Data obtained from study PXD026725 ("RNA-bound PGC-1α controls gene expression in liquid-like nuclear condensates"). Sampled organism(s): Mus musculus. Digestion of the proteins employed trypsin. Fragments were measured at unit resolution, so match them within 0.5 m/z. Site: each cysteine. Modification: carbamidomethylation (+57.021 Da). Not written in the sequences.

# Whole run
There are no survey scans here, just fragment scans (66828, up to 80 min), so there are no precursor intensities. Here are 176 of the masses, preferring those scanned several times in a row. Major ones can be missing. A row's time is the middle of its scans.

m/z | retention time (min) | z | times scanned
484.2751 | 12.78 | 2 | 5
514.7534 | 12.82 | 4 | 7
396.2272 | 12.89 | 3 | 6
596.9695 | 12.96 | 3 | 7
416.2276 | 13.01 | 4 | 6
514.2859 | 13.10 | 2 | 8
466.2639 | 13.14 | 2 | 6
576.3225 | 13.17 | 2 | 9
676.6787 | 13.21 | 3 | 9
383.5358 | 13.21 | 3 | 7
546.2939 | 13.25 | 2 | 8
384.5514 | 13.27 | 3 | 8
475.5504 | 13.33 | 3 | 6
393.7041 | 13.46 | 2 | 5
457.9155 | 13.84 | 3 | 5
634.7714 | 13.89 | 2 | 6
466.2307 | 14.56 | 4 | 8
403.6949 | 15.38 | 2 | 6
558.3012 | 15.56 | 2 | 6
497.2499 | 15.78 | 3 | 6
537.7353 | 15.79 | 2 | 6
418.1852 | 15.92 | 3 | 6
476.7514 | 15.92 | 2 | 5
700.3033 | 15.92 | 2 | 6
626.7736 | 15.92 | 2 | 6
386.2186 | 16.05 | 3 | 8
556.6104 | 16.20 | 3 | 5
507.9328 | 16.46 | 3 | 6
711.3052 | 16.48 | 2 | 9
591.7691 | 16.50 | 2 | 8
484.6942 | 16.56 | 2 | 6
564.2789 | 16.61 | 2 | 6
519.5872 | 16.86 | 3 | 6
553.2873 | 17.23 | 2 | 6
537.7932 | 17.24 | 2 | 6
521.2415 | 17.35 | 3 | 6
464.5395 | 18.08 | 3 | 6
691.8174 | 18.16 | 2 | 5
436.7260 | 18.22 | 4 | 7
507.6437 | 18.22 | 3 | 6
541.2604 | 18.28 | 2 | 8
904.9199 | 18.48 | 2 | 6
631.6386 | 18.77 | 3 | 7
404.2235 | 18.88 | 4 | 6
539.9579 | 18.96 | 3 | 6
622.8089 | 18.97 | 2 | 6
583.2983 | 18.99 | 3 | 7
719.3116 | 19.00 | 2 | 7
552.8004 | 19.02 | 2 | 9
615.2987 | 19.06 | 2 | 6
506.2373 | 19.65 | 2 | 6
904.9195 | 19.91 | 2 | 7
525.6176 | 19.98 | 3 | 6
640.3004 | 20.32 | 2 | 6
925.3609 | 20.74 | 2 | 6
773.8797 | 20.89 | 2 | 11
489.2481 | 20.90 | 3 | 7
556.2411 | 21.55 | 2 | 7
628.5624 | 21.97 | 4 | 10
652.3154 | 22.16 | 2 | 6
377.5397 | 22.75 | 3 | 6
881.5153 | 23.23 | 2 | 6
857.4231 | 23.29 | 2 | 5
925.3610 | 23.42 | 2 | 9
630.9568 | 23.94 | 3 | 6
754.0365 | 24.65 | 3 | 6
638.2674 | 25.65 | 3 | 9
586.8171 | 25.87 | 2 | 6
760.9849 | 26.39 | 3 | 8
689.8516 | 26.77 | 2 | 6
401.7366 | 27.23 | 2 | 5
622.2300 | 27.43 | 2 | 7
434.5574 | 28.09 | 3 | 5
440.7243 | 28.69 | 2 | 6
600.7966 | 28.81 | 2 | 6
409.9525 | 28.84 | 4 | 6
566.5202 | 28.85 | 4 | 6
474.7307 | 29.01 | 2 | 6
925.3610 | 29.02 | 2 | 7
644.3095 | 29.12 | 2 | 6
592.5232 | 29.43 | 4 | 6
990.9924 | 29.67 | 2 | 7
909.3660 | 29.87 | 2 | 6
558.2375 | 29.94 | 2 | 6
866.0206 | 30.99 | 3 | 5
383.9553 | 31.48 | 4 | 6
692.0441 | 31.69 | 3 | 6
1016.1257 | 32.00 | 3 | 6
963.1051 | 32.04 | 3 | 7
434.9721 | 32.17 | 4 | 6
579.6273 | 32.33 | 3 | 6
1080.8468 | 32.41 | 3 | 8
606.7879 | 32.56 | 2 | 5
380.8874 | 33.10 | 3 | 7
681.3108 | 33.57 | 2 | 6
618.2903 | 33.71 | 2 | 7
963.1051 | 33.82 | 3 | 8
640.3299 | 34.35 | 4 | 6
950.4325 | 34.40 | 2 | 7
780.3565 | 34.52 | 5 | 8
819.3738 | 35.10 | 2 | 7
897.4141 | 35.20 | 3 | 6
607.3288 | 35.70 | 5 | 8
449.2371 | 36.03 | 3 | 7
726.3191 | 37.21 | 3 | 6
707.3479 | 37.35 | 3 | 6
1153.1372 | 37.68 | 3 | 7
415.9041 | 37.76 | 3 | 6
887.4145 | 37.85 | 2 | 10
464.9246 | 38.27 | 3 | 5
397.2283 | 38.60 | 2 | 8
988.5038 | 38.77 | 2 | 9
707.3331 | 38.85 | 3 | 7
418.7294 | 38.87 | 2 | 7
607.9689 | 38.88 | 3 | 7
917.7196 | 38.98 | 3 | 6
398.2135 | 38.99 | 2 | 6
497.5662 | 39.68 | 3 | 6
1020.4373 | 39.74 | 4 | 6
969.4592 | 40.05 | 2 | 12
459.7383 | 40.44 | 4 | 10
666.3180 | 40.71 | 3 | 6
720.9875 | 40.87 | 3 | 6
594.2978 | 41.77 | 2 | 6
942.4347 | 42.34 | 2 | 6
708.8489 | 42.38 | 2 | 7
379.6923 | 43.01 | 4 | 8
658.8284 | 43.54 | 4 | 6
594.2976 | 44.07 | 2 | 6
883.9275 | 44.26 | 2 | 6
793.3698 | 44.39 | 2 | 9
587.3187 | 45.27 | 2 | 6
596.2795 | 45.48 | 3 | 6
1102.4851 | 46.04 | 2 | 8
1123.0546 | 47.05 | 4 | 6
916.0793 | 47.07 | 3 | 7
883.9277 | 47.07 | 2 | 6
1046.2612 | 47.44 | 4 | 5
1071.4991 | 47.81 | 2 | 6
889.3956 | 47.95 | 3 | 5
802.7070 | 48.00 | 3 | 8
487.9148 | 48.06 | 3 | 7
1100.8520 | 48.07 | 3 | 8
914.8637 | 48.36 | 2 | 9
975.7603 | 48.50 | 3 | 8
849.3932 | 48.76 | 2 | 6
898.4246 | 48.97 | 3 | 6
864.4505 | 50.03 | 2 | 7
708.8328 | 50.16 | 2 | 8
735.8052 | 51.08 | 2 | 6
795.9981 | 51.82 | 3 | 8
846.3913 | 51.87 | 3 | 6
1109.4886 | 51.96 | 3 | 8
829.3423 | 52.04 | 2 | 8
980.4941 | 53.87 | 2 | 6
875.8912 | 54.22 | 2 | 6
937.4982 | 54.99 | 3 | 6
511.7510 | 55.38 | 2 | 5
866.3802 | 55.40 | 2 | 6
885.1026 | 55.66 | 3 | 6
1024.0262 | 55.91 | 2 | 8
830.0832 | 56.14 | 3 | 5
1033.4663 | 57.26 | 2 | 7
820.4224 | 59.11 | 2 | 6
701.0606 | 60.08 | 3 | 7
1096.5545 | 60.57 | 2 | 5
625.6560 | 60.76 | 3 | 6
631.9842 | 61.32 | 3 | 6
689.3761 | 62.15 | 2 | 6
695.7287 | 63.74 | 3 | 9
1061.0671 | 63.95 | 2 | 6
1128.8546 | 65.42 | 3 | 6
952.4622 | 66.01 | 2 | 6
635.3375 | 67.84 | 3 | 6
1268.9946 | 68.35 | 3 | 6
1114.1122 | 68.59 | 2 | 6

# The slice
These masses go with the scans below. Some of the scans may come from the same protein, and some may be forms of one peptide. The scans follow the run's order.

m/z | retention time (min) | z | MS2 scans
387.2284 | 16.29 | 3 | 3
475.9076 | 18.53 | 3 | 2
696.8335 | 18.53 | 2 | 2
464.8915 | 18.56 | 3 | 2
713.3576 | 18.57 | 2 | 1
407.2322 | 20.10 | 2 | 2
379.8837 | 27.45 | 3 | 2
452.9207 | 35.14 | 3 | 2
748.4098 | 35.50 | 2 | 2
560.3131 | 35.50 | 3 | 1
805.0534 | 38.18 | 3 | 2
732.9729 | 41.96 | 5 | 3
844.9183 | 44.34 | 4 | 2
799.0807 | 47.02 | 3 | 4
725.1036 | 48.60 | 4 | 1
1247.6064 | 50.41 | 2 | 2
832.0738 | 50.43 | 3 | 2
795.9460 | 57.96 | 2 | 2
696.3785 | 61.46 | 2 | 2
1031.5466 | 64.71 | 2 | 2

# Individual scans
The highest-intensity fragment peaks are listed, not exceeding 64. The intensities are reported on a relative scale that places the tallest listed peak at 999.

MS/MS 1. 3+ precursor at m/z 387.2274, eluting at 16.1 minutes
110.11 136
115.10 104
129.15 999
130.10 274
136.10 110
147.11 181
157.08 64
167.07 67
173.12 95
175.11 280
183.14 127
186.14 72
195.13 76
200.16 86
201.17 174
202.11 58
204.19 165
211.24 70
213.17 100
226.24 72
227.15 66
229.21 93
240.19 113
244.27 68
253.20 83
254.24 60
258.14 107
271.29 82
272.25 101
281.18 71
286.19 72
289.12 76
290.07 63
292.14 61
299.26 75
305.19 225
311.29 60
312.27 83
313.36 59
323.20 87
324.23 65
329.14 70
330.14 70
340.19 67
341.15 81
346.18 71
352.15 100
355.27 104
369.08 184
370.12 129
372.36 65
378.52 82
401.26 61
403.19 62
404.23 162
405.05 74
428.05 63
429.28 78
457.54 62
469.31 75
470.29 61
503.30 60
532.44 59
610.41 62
Fragment annotation:
147.11: y1
204.19: y2
305.19: y3
404.23: y4
532.44: y5
129.15: y1-H2O
200.16: a2
Proposed peptides: {"KVEEAAKVTGK": "near certain"}

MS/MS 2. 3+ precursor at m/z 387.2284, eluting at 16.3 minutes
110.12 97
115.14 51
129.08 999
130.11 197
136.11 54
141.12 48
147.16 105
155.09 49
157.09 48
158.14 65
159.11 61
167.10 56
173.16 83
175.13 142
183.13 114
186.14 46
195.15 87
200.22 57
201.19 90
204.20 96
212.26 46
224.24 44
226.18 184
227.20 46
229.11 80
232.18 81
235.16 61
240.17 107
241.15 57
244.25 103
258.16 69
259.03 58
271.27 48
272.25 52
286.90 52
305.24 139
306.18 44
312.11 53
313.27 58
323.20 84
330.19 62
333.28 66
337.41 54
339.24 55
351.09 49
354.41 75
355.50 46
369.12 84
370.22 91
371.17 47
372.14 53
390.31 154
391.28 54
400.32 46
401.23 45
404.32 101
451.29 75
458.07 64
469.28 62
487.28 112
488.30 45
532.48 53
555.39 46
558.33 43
Same precursor as scan 1 and at about the same time. The peaks in common include that scan's y1, y2, y3, y4 and y5.
Fragment annotation:
147.16: y1
204.20: y2
305.24: y3
404.32: y4
532.48: y5
129.08: y1-H2O
Proposed peptides: {"KVEEAAKVTGK": "very likely"}

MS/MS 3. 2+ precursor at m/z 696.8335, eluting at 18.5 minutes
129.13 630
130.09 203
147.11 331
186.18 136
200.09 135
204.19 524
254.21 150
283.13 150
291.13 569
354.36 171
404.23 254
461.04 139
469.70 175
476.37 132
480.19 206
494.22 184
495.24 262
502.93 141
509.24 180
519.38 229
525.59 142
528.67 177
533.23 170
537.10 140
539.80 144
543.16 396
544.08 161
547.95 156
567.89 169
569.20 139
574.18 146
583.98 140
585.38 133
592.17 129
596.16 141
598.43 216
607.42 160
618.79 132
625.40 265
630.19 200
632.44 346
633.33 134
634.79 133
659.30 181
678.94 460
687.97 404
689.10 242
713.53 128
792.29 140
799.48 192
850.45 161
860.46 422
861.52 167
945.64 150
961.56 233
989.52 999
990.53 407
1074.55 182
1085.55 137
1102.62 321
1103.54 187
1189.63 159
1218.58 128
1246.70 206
Fragment annotation:
147.11: y1
204.19: y2
291.13: y3
404.23: y4
533.23: y5
850.45: y8
618.79: y12^2
254.21: b2
543.16: b5
630.19: b6
860.46: b8
989.52: b9
1102.62: b10
1189.63: b11
1246.70: b12
186.18: y2-H2O
1085.55: b10-NH3
129.13: a1 or y1-H2O
1218.58: y12-H2O or a12
687.97: prec-H2O^2
544.08: b5 isotope
861.52: b8 isotope
990.53: b9 isotope
1103.54: b10 isotope
Proposed peptides: {"RPSSDSTEELSGK": "near certain"}

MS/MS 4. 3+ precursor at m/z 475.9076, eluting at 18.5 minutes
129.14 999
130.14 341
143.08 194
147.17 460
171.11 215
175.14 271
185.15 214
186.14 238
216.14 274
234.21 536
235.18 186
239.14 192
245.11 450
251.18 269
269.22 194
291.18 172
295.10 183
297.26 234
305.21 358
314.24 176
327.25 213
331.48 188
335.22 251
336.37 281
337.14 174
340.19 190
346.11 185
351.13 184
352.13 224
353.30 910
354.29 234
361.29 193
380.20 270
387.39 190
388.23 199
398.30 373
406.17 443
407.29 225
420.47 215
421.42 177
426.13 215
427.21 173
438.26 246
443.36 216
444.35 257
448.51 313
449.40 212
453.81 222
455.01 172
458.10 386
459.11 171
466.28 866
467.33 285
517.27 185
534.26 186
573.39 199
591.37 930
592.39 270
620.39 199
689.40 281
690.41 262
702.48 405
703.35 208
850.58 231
Fragment annotation:
147.17: y1
234.21: y2
305.21: y3
406.17: y4
534.26: y5
591.37: y6
216.14: b2
353.30: b3
466.28: b4
620.39: b6
129.14: y1-H2O
388.23: y4-H2O
517.27: y5-NH3
573.39: y6-H2O
335.22: b3-H2O
689.40: b7-H2O
467.33: b4 isotope
592.39: y6 isotope
Proposed peptides: {"NTHLPGSQGQTASK": "near certain"}

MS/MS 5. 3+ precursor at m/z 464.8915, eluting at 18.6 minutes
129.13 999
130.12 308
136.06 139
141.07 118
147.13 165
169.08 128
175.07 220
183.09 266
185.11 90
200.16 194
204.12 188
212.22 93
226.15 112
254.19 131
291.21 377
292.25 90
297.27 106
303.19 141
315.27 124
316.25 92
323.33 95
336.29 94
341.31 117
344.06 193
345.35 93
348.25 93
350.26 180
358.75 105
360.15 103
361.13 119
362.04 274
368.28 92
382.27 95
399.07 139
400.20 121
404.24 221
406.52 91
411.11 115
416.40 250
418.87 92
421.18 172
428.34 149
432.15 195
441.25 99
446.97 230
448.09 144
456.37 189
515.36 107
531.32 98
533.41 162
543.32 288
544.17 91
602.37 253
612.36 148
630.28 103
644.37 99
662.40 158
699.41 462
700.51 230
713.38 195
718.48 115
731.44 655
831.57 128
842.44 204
The same neutral mass as scan 3, at another charge and at about the same time. Shared peaks include scan 3's b2, b5, b6, y1, y2, y3, y4 and y5.
Fragment annotation:
147.13: y1
204.12: y2
291.21: y3
404.24: y4
533.41: y5
662.40: y6
382.27: y7^2
254.19: b2
341.31: b3
428.34: b4
543.32: b5
630.28: b6
731.44: b7
713.38: b7-H2O
842.44: b8-H2O
129.13: a1 or y1-H2O
544.17: b5 isotope
Proposed peptides: {"RPSSDSTEELSGK": "near certain"}

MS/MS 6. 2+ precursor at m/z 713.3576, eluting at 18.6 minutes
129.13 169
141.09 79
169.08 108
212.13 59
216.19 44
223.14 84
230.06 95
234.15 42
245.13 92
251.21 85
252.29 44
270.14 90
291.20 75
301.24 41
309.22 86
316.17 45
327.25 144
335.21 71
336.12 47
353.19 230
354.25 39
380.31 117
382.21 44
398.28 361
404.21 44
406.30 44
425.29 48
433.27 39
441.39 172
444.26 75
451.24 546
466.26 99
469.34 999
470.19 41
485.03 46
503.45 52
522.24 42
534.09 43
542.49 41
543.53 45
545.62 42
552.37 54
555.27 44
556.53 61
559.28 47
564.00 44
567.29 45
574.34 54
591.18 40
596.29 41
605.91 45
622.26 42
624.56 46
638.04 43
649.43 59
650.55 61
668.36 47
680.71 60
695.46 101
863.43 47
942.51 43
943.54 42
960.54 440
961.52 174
The same neutral mass as scan 4, in a different charge state and at about the same time. Recurring here: scan 4's b3, b4, y2 and y4.
Fragment annotation:
234.15: y2
406.30: y4
863.43: y9
960.54: y10
353.19: b3
466.26: b4
129.13: y1-H2O
574.34: y6-NH3
942.51: y10-H2O
335.21: b3-H2O
354.25: b3 isotope
961.52: y10 isotope
Proposed peptides: {"NTHLPGSQGQTASK": "near certain"}

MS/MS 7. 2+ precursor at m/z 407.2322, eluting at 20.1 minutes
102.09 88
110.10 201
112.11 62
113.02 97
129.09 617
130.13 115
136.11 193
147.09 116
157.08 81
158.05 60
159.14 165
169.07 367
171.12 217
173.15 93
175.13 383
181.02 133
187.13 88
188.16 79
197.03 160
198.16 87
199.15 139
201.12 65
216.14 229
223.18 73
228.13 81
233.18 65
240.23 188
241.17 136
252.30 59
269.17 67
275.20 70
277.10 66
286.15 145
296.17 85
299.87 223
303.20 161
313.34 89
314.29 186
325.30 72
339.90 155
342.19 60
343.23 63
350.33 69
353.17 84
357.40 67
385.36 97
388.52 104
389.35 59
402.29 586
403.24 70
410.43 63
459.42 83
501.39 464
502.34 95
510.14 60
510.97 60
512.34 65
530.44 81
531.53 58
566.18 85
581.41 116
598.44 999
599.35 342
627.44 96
Fragment annotation:
175.13: y1
303.20: y2
402.29: y3
501.39: y4
598.44: y5
299.87: y5^2
216.14: b2
286.15: y2-NH3
581.41: y5-NH3
199.15: b2-NH3
296.17: b3-NH3
403.24: y3 isotope
502.34: y4 isotope
599.35: y5 isotope
Proposed peptides: {"TNPVVQR": "near certain"}

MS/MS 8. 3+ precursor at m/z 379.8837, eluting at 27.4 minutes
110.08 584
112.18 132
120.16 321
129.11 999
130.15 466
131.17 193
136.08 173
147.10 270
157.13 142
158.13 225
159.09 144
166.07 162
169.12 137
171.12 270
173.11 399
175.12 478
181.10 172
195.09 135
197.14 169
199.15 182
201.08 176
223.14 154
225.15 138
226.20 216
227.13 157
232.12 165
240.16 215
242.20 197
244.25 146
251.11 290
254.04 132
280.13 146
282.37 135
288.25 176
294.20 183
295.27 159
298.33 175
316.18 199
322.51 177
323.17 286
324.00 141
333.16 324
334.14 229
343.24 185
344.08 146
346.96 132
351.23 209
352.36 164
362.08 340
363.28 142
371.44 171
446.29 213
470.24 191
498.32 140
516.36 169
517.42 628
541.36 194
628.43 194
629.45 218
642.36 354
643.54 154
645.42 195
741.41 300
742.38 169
Fragment annotation:
175.12: y1
232.12: y2
333.16: y3
470.24: y4
541.36: y5
642.36: y6
741.41: y7
371.44: y7^2
197.14: b2
298.33: b3
157.13: y1-H2O
280.13: b3-H2O
169.12: a2
110.08: imm(H)
643.54: y6 isotope
742.38: y7 isotope
Proposed peptides: {"VPTVVTAHTGR": "near certain"}

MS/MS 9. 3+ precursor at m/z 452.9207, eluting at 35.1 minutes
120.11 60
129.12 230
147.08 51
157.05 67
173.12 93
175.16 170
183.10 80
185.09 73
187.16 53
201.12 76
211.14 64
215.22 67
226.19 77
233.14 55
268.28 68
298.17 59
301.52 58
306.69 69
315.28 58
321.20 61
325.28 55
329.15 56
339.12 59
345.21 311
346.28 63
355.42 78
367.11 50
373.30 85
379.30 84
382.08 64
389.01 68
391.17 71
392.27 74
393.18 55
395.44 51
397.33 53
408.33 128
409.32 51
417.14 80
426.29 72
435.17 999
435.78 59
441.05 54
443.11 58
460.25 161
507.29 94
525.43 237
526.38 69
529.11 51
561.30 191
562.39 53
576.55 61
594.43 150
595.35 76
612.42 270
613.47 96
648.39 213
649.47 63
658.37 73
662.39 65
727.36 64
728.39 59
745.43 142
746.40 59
Fragment annotation:
175.16: y1
345.21: y3
173.12: y3^2
460.25: y4
561.30: y5
648.39: y6
745.43: y7
373.30: y7^2
417.14: y8^2
226.19: b2
426.29: b4
525.43: b5
612.42: b6
306.69: b6^2
408.33: b4-H2O
594.43: b6-H2O
526.38: b5 isotope
562.39: y5 isotope
613.47: b6 isotope
649.47: y6 isotope
746.40: y7 isotope
Proposed peptides: {"KPLSVSPSTDGLR": "near certain"}

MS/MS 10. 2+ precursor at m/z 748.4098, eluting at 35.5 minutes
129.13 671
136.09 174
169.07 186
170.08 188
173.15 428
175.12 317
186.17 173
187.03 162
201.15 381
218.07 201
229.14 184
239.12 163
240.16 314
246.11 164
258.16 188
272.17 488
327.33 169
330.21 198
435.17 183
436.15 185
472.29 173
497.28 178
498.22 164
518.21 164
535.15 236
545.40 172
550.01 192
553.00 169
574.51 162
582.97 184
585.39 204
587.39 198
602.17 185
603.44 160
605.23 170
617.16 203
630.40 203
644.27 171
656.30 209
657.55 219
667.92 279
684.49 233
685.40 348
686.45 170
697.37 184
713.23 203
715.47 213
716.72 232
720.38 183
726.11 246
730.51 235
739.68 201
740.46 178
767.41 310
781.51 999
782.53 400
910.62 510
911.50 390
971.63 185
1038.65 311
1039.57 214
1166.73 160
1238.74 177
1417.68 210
Fragment annotation:
175.12: y1
272.17: y2
472.29: y4
585.39: y5
684.49: y6
781.51: y7
910.62: y8
1038.65: y9
1166.73: y10
201.15: b2
330.21: b3
715.47: b6
697.37: b6-H2O
173.15: a2
739.68: prec-H2O^2
782.53: y7 isotope
1039.57: y9 isotope
Proposed peptides: {"SLEQKEPVLAEPR": "near certain"}

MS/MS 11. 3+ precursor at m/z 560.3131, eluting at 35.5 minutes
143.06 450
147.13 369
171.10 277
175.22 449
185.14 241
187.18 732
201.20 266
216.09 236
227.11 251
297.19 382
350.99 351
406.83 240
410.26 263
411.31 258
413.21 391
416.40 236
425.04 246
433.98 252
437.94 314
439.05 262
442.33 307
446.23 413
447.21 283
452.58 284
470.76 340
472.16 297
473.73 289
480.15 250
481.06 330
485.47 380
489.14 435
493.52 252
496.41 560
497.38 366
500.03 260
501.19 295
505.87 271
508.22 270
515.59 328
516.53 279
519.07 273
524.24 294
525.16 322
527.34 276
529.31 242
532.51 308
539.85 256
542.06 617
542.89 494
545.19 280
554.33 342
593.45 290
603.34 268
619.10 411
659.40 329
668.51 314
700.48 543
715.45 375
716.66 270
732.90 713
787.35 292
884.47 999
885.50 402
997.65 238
Fragment annotation:
175.22: y1
532.51: y4
603.34: y5
700.48: y6
350.99: y6^2
787.35: y7
884.47: y8
997.65: y9
171.10: b2
554.33: b6
433.98: y8-H2O^2
143.06: a2
885.50: y8 isotope
Proposed peptides: {"GLSQPAKLPSPAQTQR": "near certain"}

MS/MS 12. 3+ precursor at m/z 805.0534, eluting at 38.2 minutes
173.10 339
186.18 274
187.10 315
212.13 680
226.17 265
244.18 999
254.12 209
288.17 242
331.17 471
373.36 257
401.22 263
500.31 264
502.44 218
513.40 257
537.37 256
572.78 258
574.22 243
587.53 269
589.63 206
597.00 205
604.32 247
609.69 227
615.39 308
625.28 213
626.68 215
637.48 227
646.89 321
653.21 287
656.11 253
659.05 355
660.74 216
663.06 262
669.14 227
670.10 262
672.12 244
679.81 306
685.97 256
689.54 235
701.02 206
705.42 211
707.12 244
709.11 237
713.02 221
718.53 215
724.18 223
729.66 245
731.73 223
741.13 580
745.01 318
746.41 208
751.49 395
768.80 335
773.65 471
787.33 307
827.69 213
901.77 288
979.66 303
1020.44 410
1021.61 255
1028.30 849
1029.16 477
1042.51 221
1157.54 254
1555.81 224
Fragment annotation:
244.18: y2
331.17: y3
1020.44: y10
1157.54: y11
1555.81: y14
901.77: y16^2
979.66: y18^2
1028.30: y19^2
685.97: y19^3
173.10: b2
741.13: b14^2
724.18: b21^3
226.17: y2-H2O
500.31: y5-NH3
212.13: b3-H2O
731.73: b14-H2O^2
513.40: b6 or y14-H2O^3
1021.61: y10 isotope
Proposed peptides: {"ATGEPGVFVCTHHSSEVTSVSPK": "near certain"}

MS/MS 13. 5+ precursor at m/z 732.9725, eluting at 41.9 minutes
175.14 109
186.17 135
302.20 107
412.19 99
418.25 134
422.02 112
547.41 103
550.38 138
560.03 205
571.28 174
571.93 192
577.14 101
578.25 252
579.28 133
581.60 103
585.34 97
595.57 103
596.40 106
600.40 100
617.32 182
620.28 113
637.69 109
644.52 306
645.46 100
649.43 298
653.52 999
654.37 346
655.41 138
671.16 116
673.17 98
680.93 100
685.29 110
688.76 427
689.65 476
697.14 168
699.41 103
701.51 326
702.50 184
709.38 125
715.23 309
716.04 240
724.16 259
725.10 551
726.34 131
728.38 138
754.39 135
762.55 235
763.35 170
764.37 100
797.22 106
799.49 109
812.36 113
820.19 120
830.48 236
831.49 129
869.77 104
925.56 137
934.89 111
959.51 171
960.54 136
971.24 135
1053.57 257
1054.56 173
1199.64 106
Fragment annotation:
175.14: y1
418.25: y3
547.41: y4
644.52: y5
701.51: y6
830.48: y7
959.51: y8
725.10: b23^3
812.36: y7-H2O or b17^2
645.46: y5 isotope
702.50: y6 isotope
831.49: y7 isotope
Proposed peptides: {"VGKTSVGSRPQAEVAGVKGPGPISQEGQEEGPEGWR": "very likely"}

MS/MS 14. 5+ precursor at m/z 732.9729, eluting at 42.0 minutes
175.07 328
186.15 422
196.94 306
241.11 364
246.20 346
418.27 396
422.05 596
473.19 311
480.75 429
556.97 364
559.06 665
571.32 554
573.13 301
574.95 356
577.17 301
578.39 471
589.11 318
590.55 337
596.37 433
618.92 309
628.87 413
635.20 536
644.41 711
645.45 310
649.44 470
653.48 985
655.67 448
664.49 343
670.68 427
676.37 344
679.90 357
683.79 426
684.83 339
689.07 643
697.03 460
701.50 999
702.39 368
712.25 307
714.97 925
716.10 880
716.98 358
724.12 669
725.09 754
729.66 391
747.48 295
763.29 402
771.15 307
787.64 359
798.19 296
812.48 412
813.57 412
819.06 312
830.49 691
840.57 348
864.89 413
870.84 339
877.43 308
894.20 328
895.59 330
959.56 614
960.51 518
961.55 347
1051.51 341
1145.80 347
Same precursor as scan 13 and at about the same time. The peaks in common include that scan's y1, y3, y5, y6, y7 and y8.
Fragment annotation:
175.07: y1
418.27: y3
644.41: y5
701.50: y6
830.49: y7
959.56: y8
729.66: prec-H2O^5
645.45: y5 isotope
702.39: y6 isotope
Proposed peptides: {"VGKTSVGSRPQAEVAGVKGPGPISQEGQEEGPEGWR": "very likely"}

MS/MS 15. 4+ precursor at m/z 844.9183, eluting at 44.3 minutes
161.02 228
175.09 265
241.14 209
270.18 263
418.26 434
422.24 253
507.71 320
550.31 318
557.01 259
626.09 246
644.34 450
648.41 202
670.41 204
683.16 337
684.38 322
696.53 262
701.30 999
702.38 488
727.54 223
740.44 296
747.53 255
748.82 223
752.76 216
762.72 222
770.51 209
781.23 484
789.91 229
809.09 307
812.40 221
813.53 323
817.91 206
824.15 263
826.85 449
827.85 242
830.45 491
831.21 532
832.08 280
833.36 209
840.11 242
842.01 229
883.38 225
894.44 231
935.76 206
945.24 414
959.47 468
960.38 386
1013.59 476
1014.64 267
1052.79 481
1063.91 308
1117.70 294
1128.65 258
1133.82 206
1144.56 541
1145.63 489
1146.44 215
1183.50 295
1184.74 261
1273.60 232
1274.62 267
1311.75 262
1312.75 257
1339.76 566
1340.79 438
Compared with scan 13, this peptide measures about 284.18 Da lighter. The peaks in common include that scan's y1, y3, y5, y6, y7 and y8.
Fragment annotation:
175.09: y1
418.26: y3
644.34: y5
701.30: y6
830.45: y7
959.47: y8
1144.56: y10
1273.60: y11
1063.91: y31^3
813.53: b8
1013.59: b10
557.01: b11^2
1339.76: b14
670.41: b14^2
840.11: b18^2
945.24: b20^2
1052.79: b22^2
812.40: y7-H2O
270.18: b3-H2O
1311.75: a14
702.38: y6 isotope
1014.64: b10 isotope
1340.79: b14 isotope
Proposed peptides: {"TSVGSRPQAEVAGVKGPGPISQEGQEEGPEGWR": "near certain"}

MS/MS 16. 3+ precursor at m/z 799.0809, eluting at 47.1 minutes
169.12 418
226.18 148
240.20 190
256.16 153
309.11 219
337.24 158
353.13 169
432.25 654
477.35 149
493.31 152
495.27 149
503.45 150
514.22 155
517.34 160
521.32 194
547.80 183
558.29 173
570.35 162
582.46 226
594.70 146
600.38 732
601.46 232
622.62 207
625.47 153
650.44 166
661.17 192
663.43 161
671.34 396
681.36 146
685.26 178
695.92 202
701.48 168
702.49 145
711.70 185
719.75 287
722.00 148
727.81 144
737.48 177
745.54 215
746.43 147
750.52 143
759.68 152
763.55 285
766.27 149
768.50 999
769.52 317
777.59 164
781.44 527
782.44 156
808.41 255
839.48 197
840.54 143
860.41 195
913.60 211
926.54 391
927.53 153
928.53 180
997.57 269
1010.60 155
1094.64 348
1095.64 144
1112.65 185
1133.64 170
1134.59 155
Fragment annotation:
432.25: y4
503.45: y5
600.38: y6
671.34: y7
768.50: y8
839.48: y9
926.54: y10
997.57: y11
1094.64: y12
547.80: y12^2
759.68: y17^2
781.44: b6
240.20: b2-H2O
1133.64: b10 or y23^2
601.46: y6 isotope
769.52: y8 isotope
782.44: b6 isotope
927.53: y10 isotope
1095.64: y12 isotope
Proposed peptides: {"EKFFQTPPSAPAPASAPAPAPTSK": "near certain"}

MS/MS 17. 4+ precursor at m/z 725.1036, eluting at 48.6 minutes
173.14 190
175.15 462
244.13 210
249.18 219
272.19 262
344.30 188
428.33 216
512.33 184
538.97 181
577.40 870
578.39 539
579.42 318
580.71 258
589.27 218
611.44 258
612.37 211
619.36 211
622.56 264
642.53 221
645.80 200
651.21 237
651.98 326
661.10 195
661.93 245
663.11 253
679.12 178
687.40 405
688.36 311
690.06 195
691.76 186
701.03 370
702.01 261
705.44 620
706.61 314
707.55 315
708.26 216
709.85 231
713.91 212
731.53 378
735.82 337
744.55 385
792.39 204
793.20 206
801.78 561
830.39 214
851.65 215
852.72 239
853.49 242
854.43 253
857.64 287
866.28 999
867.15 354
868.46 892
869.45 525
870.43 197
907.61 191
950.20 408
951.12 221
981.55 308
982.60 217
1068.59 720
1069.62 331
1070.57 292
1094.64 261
Fragment annotation:
175.15: y1
577.40: y5
705.44: y6
868.46: y7
981.55: y8
1068.59: y9
428.33: b4
701.03: b13^2
744.55: b14^2
801.78: b15^2
866.28: b16^2
272.19: y2-H2O
792.39: b15-H2O^2
706.61: y6 isotope
869.45: y7 isotope
982.60: y8 isotope
1069.62: y9 isotope
Proposed peptides: {"KALDYVQDHSSGVSNEVSIYQSSIDR": "near certain"}

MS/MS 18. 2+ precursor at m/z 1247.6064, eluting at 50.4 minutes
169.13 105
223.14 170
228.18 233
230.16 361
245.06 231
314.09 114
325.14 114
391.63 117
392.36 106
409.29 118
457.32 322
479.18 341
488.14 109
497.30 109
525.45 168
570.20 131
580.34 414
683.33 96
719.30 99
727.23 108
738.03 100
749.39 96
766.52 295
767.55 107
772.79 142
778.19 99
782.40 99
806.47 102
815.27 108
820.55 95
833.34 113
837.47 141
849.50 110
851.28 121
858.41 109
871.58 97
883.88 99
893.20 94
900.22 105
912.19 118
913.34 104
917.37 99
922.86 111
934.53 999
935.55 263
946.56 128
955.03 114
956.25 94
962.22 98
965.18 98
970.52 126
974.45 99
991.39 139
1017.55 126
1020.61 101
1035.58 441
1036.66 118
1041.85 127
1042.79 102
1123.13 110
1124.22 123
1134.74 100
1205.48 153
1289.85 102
Fragment annotation:
392.36: y4
479.18: y5
580.34: y6
766.52: y7
837.47: y8
934.53: y9
1035.58: y10
1134.74: y11
230.16: b2
457.32: b4
749.39: y7-NH3
1017.55: y10-H2O
325.14: b3-H2O
970.52: b9-NH3
767.55: y7 isotope
935.55: y9 isotope
1036.66: y10 isotope
Proposed peptides: {"TQLNLNSESSNTAVTPAWTSSASK": "near certain"}

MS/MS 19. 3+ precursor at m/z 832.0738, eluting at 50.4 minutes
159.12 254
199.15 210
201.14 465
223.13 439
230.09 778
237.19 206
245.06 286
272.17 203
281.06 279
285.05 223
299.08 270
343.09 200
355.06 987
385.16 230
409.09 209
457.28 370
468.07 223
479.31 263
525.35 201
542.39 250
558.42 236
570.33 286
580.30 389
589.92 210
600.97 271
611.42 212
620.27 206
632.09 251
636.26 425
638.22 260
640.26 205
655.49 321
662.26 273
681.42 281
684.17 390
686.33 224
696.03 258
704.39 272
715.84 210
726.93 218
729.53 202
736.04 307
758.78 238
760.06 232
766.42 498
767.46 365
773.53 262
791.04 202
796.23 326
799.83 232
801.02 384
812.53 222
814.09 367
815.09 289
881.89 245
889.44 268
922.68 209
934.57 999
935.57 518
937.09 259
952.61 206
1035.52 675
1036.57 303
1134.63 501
Same neutral mass as scan 18, at another charge and at about the same time. Shared peaks include scan 18's b2, b4, y5, y6, y7, y9, y10 and y11.
Fragment annotation:
479.31: y5
580.30: y6
766.42: y7
934.57: y9
1035.52: y10
1134.63: y11
230.09: b2
457.28: b4
570.33: b5
636.26: b12-H2O^2
159.12: imm(W)
935.57: y9 isotope
1036.57: y10 isotope
Proposed peptides: {"TQLNLNSESSNTAVTPAWTSSASK": "very likely"}

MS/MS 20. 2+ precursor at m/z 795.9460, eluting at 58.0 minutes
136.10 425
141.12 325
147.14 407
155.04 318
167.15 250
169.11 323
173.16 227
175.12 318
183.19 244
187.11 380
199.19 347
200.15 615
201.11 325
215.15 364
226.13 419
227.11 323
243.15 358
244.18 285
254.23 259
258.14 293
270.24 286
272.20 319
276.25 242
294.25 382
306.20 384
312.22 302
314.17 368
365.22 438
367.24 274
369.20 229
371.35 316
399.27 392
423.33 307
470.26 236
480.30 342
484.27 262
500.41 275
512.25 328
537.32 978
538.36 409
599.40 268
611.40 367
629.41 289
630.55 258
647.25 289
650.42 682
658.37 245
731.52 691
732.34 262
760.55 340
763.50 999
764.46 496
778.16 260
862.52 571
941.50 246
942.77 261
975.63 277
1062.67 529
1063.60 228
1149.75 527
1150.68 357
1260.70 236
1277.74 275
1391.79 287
Fragment annotation:
147.14: y1
294.25: y2
365.22: y3
480.30: y4
537.32: y5
650.42: y6
763.50: y7
862.52: y8
975.63: y9
1062.67: y10
1149.75: y11
1277.74: y12
1391.79: y13
760.55: y14^2
200.15: b2
314.17: b3
941.50: b9
276.25: y2-H2O
1260.70: y12-NH3
183.19: b2-NH3
512.25: b5-NH3
599.40: b6-NH3
538.36: y5 isotope
764.46: y7 isotope
1063.60: y10 isotope
1150.68: y11 isotope
Proposed peptides: {"AKNQSSLVLIGDAFK": "near certain"}

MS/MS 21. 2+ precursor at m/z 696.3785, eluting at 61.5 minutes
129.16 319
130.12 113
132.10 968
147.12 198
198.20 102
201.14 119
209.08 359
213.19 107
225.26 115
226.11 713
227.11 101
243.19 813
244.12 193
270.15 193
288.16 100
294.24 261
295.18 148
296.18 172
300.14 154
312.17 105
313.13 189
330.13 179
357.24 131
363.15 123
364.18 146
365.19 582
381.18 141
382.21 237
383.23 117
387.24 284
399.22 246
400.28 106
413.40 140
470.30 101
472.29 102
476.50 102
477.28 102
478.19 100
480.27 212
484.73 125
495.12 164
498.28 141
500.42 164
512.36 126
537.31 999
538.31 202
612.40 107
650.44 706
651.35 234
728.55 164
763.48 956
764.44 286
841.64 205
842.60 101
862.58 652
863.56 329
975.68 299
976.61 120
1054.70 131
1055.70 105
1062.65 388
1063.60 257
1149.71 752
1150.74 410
Relative to scan 20, the neutral mass is about 199.13 Da lighter. Recurring here: scan 20's y4, y5, y6, y7, y8, y9, y10 and y11.
Fragment annotation:
147.12: y1
294.24: y2
365.19: y3
480.27: y4
537.31: y5
650.44: y6
763.48: y7
862.58: y8
975.68: y9
1062.65: y10
1149.71: y11
243.19: b2
330.13: b3
129.16: y1-H2O
226.11: b2-NH3
312.17: b3-H2O
313.13: b3-NH3
399.22: b4-H2O
512.36: b5-H2O
612.40: b6-NH3
538.31: y5 isotope
651.35: y6 isotope
764.44: y7 isotope
863.56: y8 isotope
976.61: y9 isotope
1063.60: y10 isotope
1150.74: y11 isotope
Proposed peptides: {"NQSSLVLIGDAFK": "near certain"}

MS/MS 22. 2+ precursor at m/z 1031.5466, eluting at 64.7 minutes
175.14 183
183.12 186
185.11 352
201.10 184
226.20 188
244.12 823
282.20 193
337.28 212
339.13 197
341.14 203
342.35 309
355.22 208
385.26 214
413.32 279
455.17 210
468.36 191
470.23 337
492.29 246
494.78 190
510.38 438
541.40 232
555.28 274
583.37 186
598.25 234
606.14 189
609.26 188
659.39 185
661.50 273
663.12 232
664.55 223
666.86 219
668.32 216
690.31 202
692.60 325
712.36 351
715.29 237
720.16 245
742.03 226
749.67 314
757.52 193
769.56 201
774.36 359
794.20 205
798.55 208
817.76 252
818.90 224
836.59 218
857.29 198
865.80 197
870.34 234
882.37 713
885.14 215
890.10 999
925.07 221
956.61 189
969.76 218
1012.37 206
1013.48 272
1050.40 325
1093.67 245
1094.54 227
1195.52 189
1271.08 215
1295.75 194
Fragment annotation:
244.12: y2
470.23: y4
598.25: y5
1012.37: y8
692.60: y12^2
749.67: y13^2
890.10: y16^2
185.11: b2
1050.40: b11
226.20: y2-H2O
Proposed peptides: {"LAVPPSLDVSADWLQPEPK": "very likely"}

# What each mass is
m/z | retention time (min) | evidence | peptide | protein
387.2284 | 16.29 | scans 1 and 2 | KVEEAAKVTGK | Smarcc2
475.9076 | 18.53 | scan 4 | NTHLPGSQGQTASK | Micall2
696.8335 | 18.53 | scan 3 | RPSSDSTEELSGK | Micall2
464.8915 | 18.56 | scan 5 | RPSSDSTEELSGK | Micall2
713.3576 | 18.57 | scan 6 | NTHLPGSQGQTASK | Micall2
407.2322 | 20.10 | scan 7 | TNPVVQR | Micall2
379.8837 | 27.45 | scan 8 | VPTVVTAHTGR | Micall2
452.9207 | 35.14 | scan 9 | KPLSVSPSTDGLR | Sorbs2 (or a close relative)
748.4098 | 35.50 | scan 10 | SLEQKEPVLAEPR | Micall2
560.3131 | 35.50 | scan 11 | GLSQPAKLPSPAQTQR | Micall2
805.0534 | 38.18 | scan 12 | ATGEPGVFVCTHHSSEVTSVSPK | Micall2
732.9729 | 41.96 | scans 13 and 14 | VGKTSVGSRPQAEVAGVKGPGPISQEGQEEGPEGWR | Micall2
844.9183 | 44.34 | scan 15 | TSVGSRPQAEVAGVKGPGPISQEGQEEGPEGWR | Micall2
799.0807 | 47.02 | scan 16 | EKFFQTPPSAPAPASAPAPAPTSK | Micall2
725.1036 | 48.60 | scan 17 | KALDYVQDHSSGVSNEVSIYQSSIDR | Sorbs2 (or a close relative)
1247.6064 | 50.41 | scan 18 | TQLNLNSESSNTAVTPAWTSSASK | Micall2
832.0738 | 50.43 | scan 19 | TQLNLNSESSNTAVTPAWTSSASK | Micall2
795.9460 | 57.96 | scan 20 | AKNQSSLVLIGDAFK | Myom2
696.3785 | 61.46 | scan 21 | NQSSLVLIGDAFK | Myom2
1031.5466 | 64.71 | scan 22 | LAVPPSLDVSADWLQPEPK | Micall2

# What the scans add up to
- Scans 3, 4, 5, 6, 7, 8, 10, 11, 12, 13, 14, 15, 16, 18, 19 and 22: 12 peptides of MICAL-like protein 2 (Micall2, Q3TN34). These scans cover residues 120-132, 134-149, 157-163, 229-251, 377-390, 394-417, 423-446, 535-545, 662-697, 712-724 and 775-793 of its 1009 residues.
- Scans 9 and 17: 2 peptides of Isoform 2 of Sorbin and SH3 domain-containing protein 2 (Sorbs2, Q3UTJ2-2). These scans cover residues 340-352 and 408-433 of its 1295 residues. Each could also come from a close relative.
- Scans 20 and 21: 2 peptides of Myomesin 2 (Myom2, Q14BI5). These scans cover residues 1097-1111 of its 1463 residues.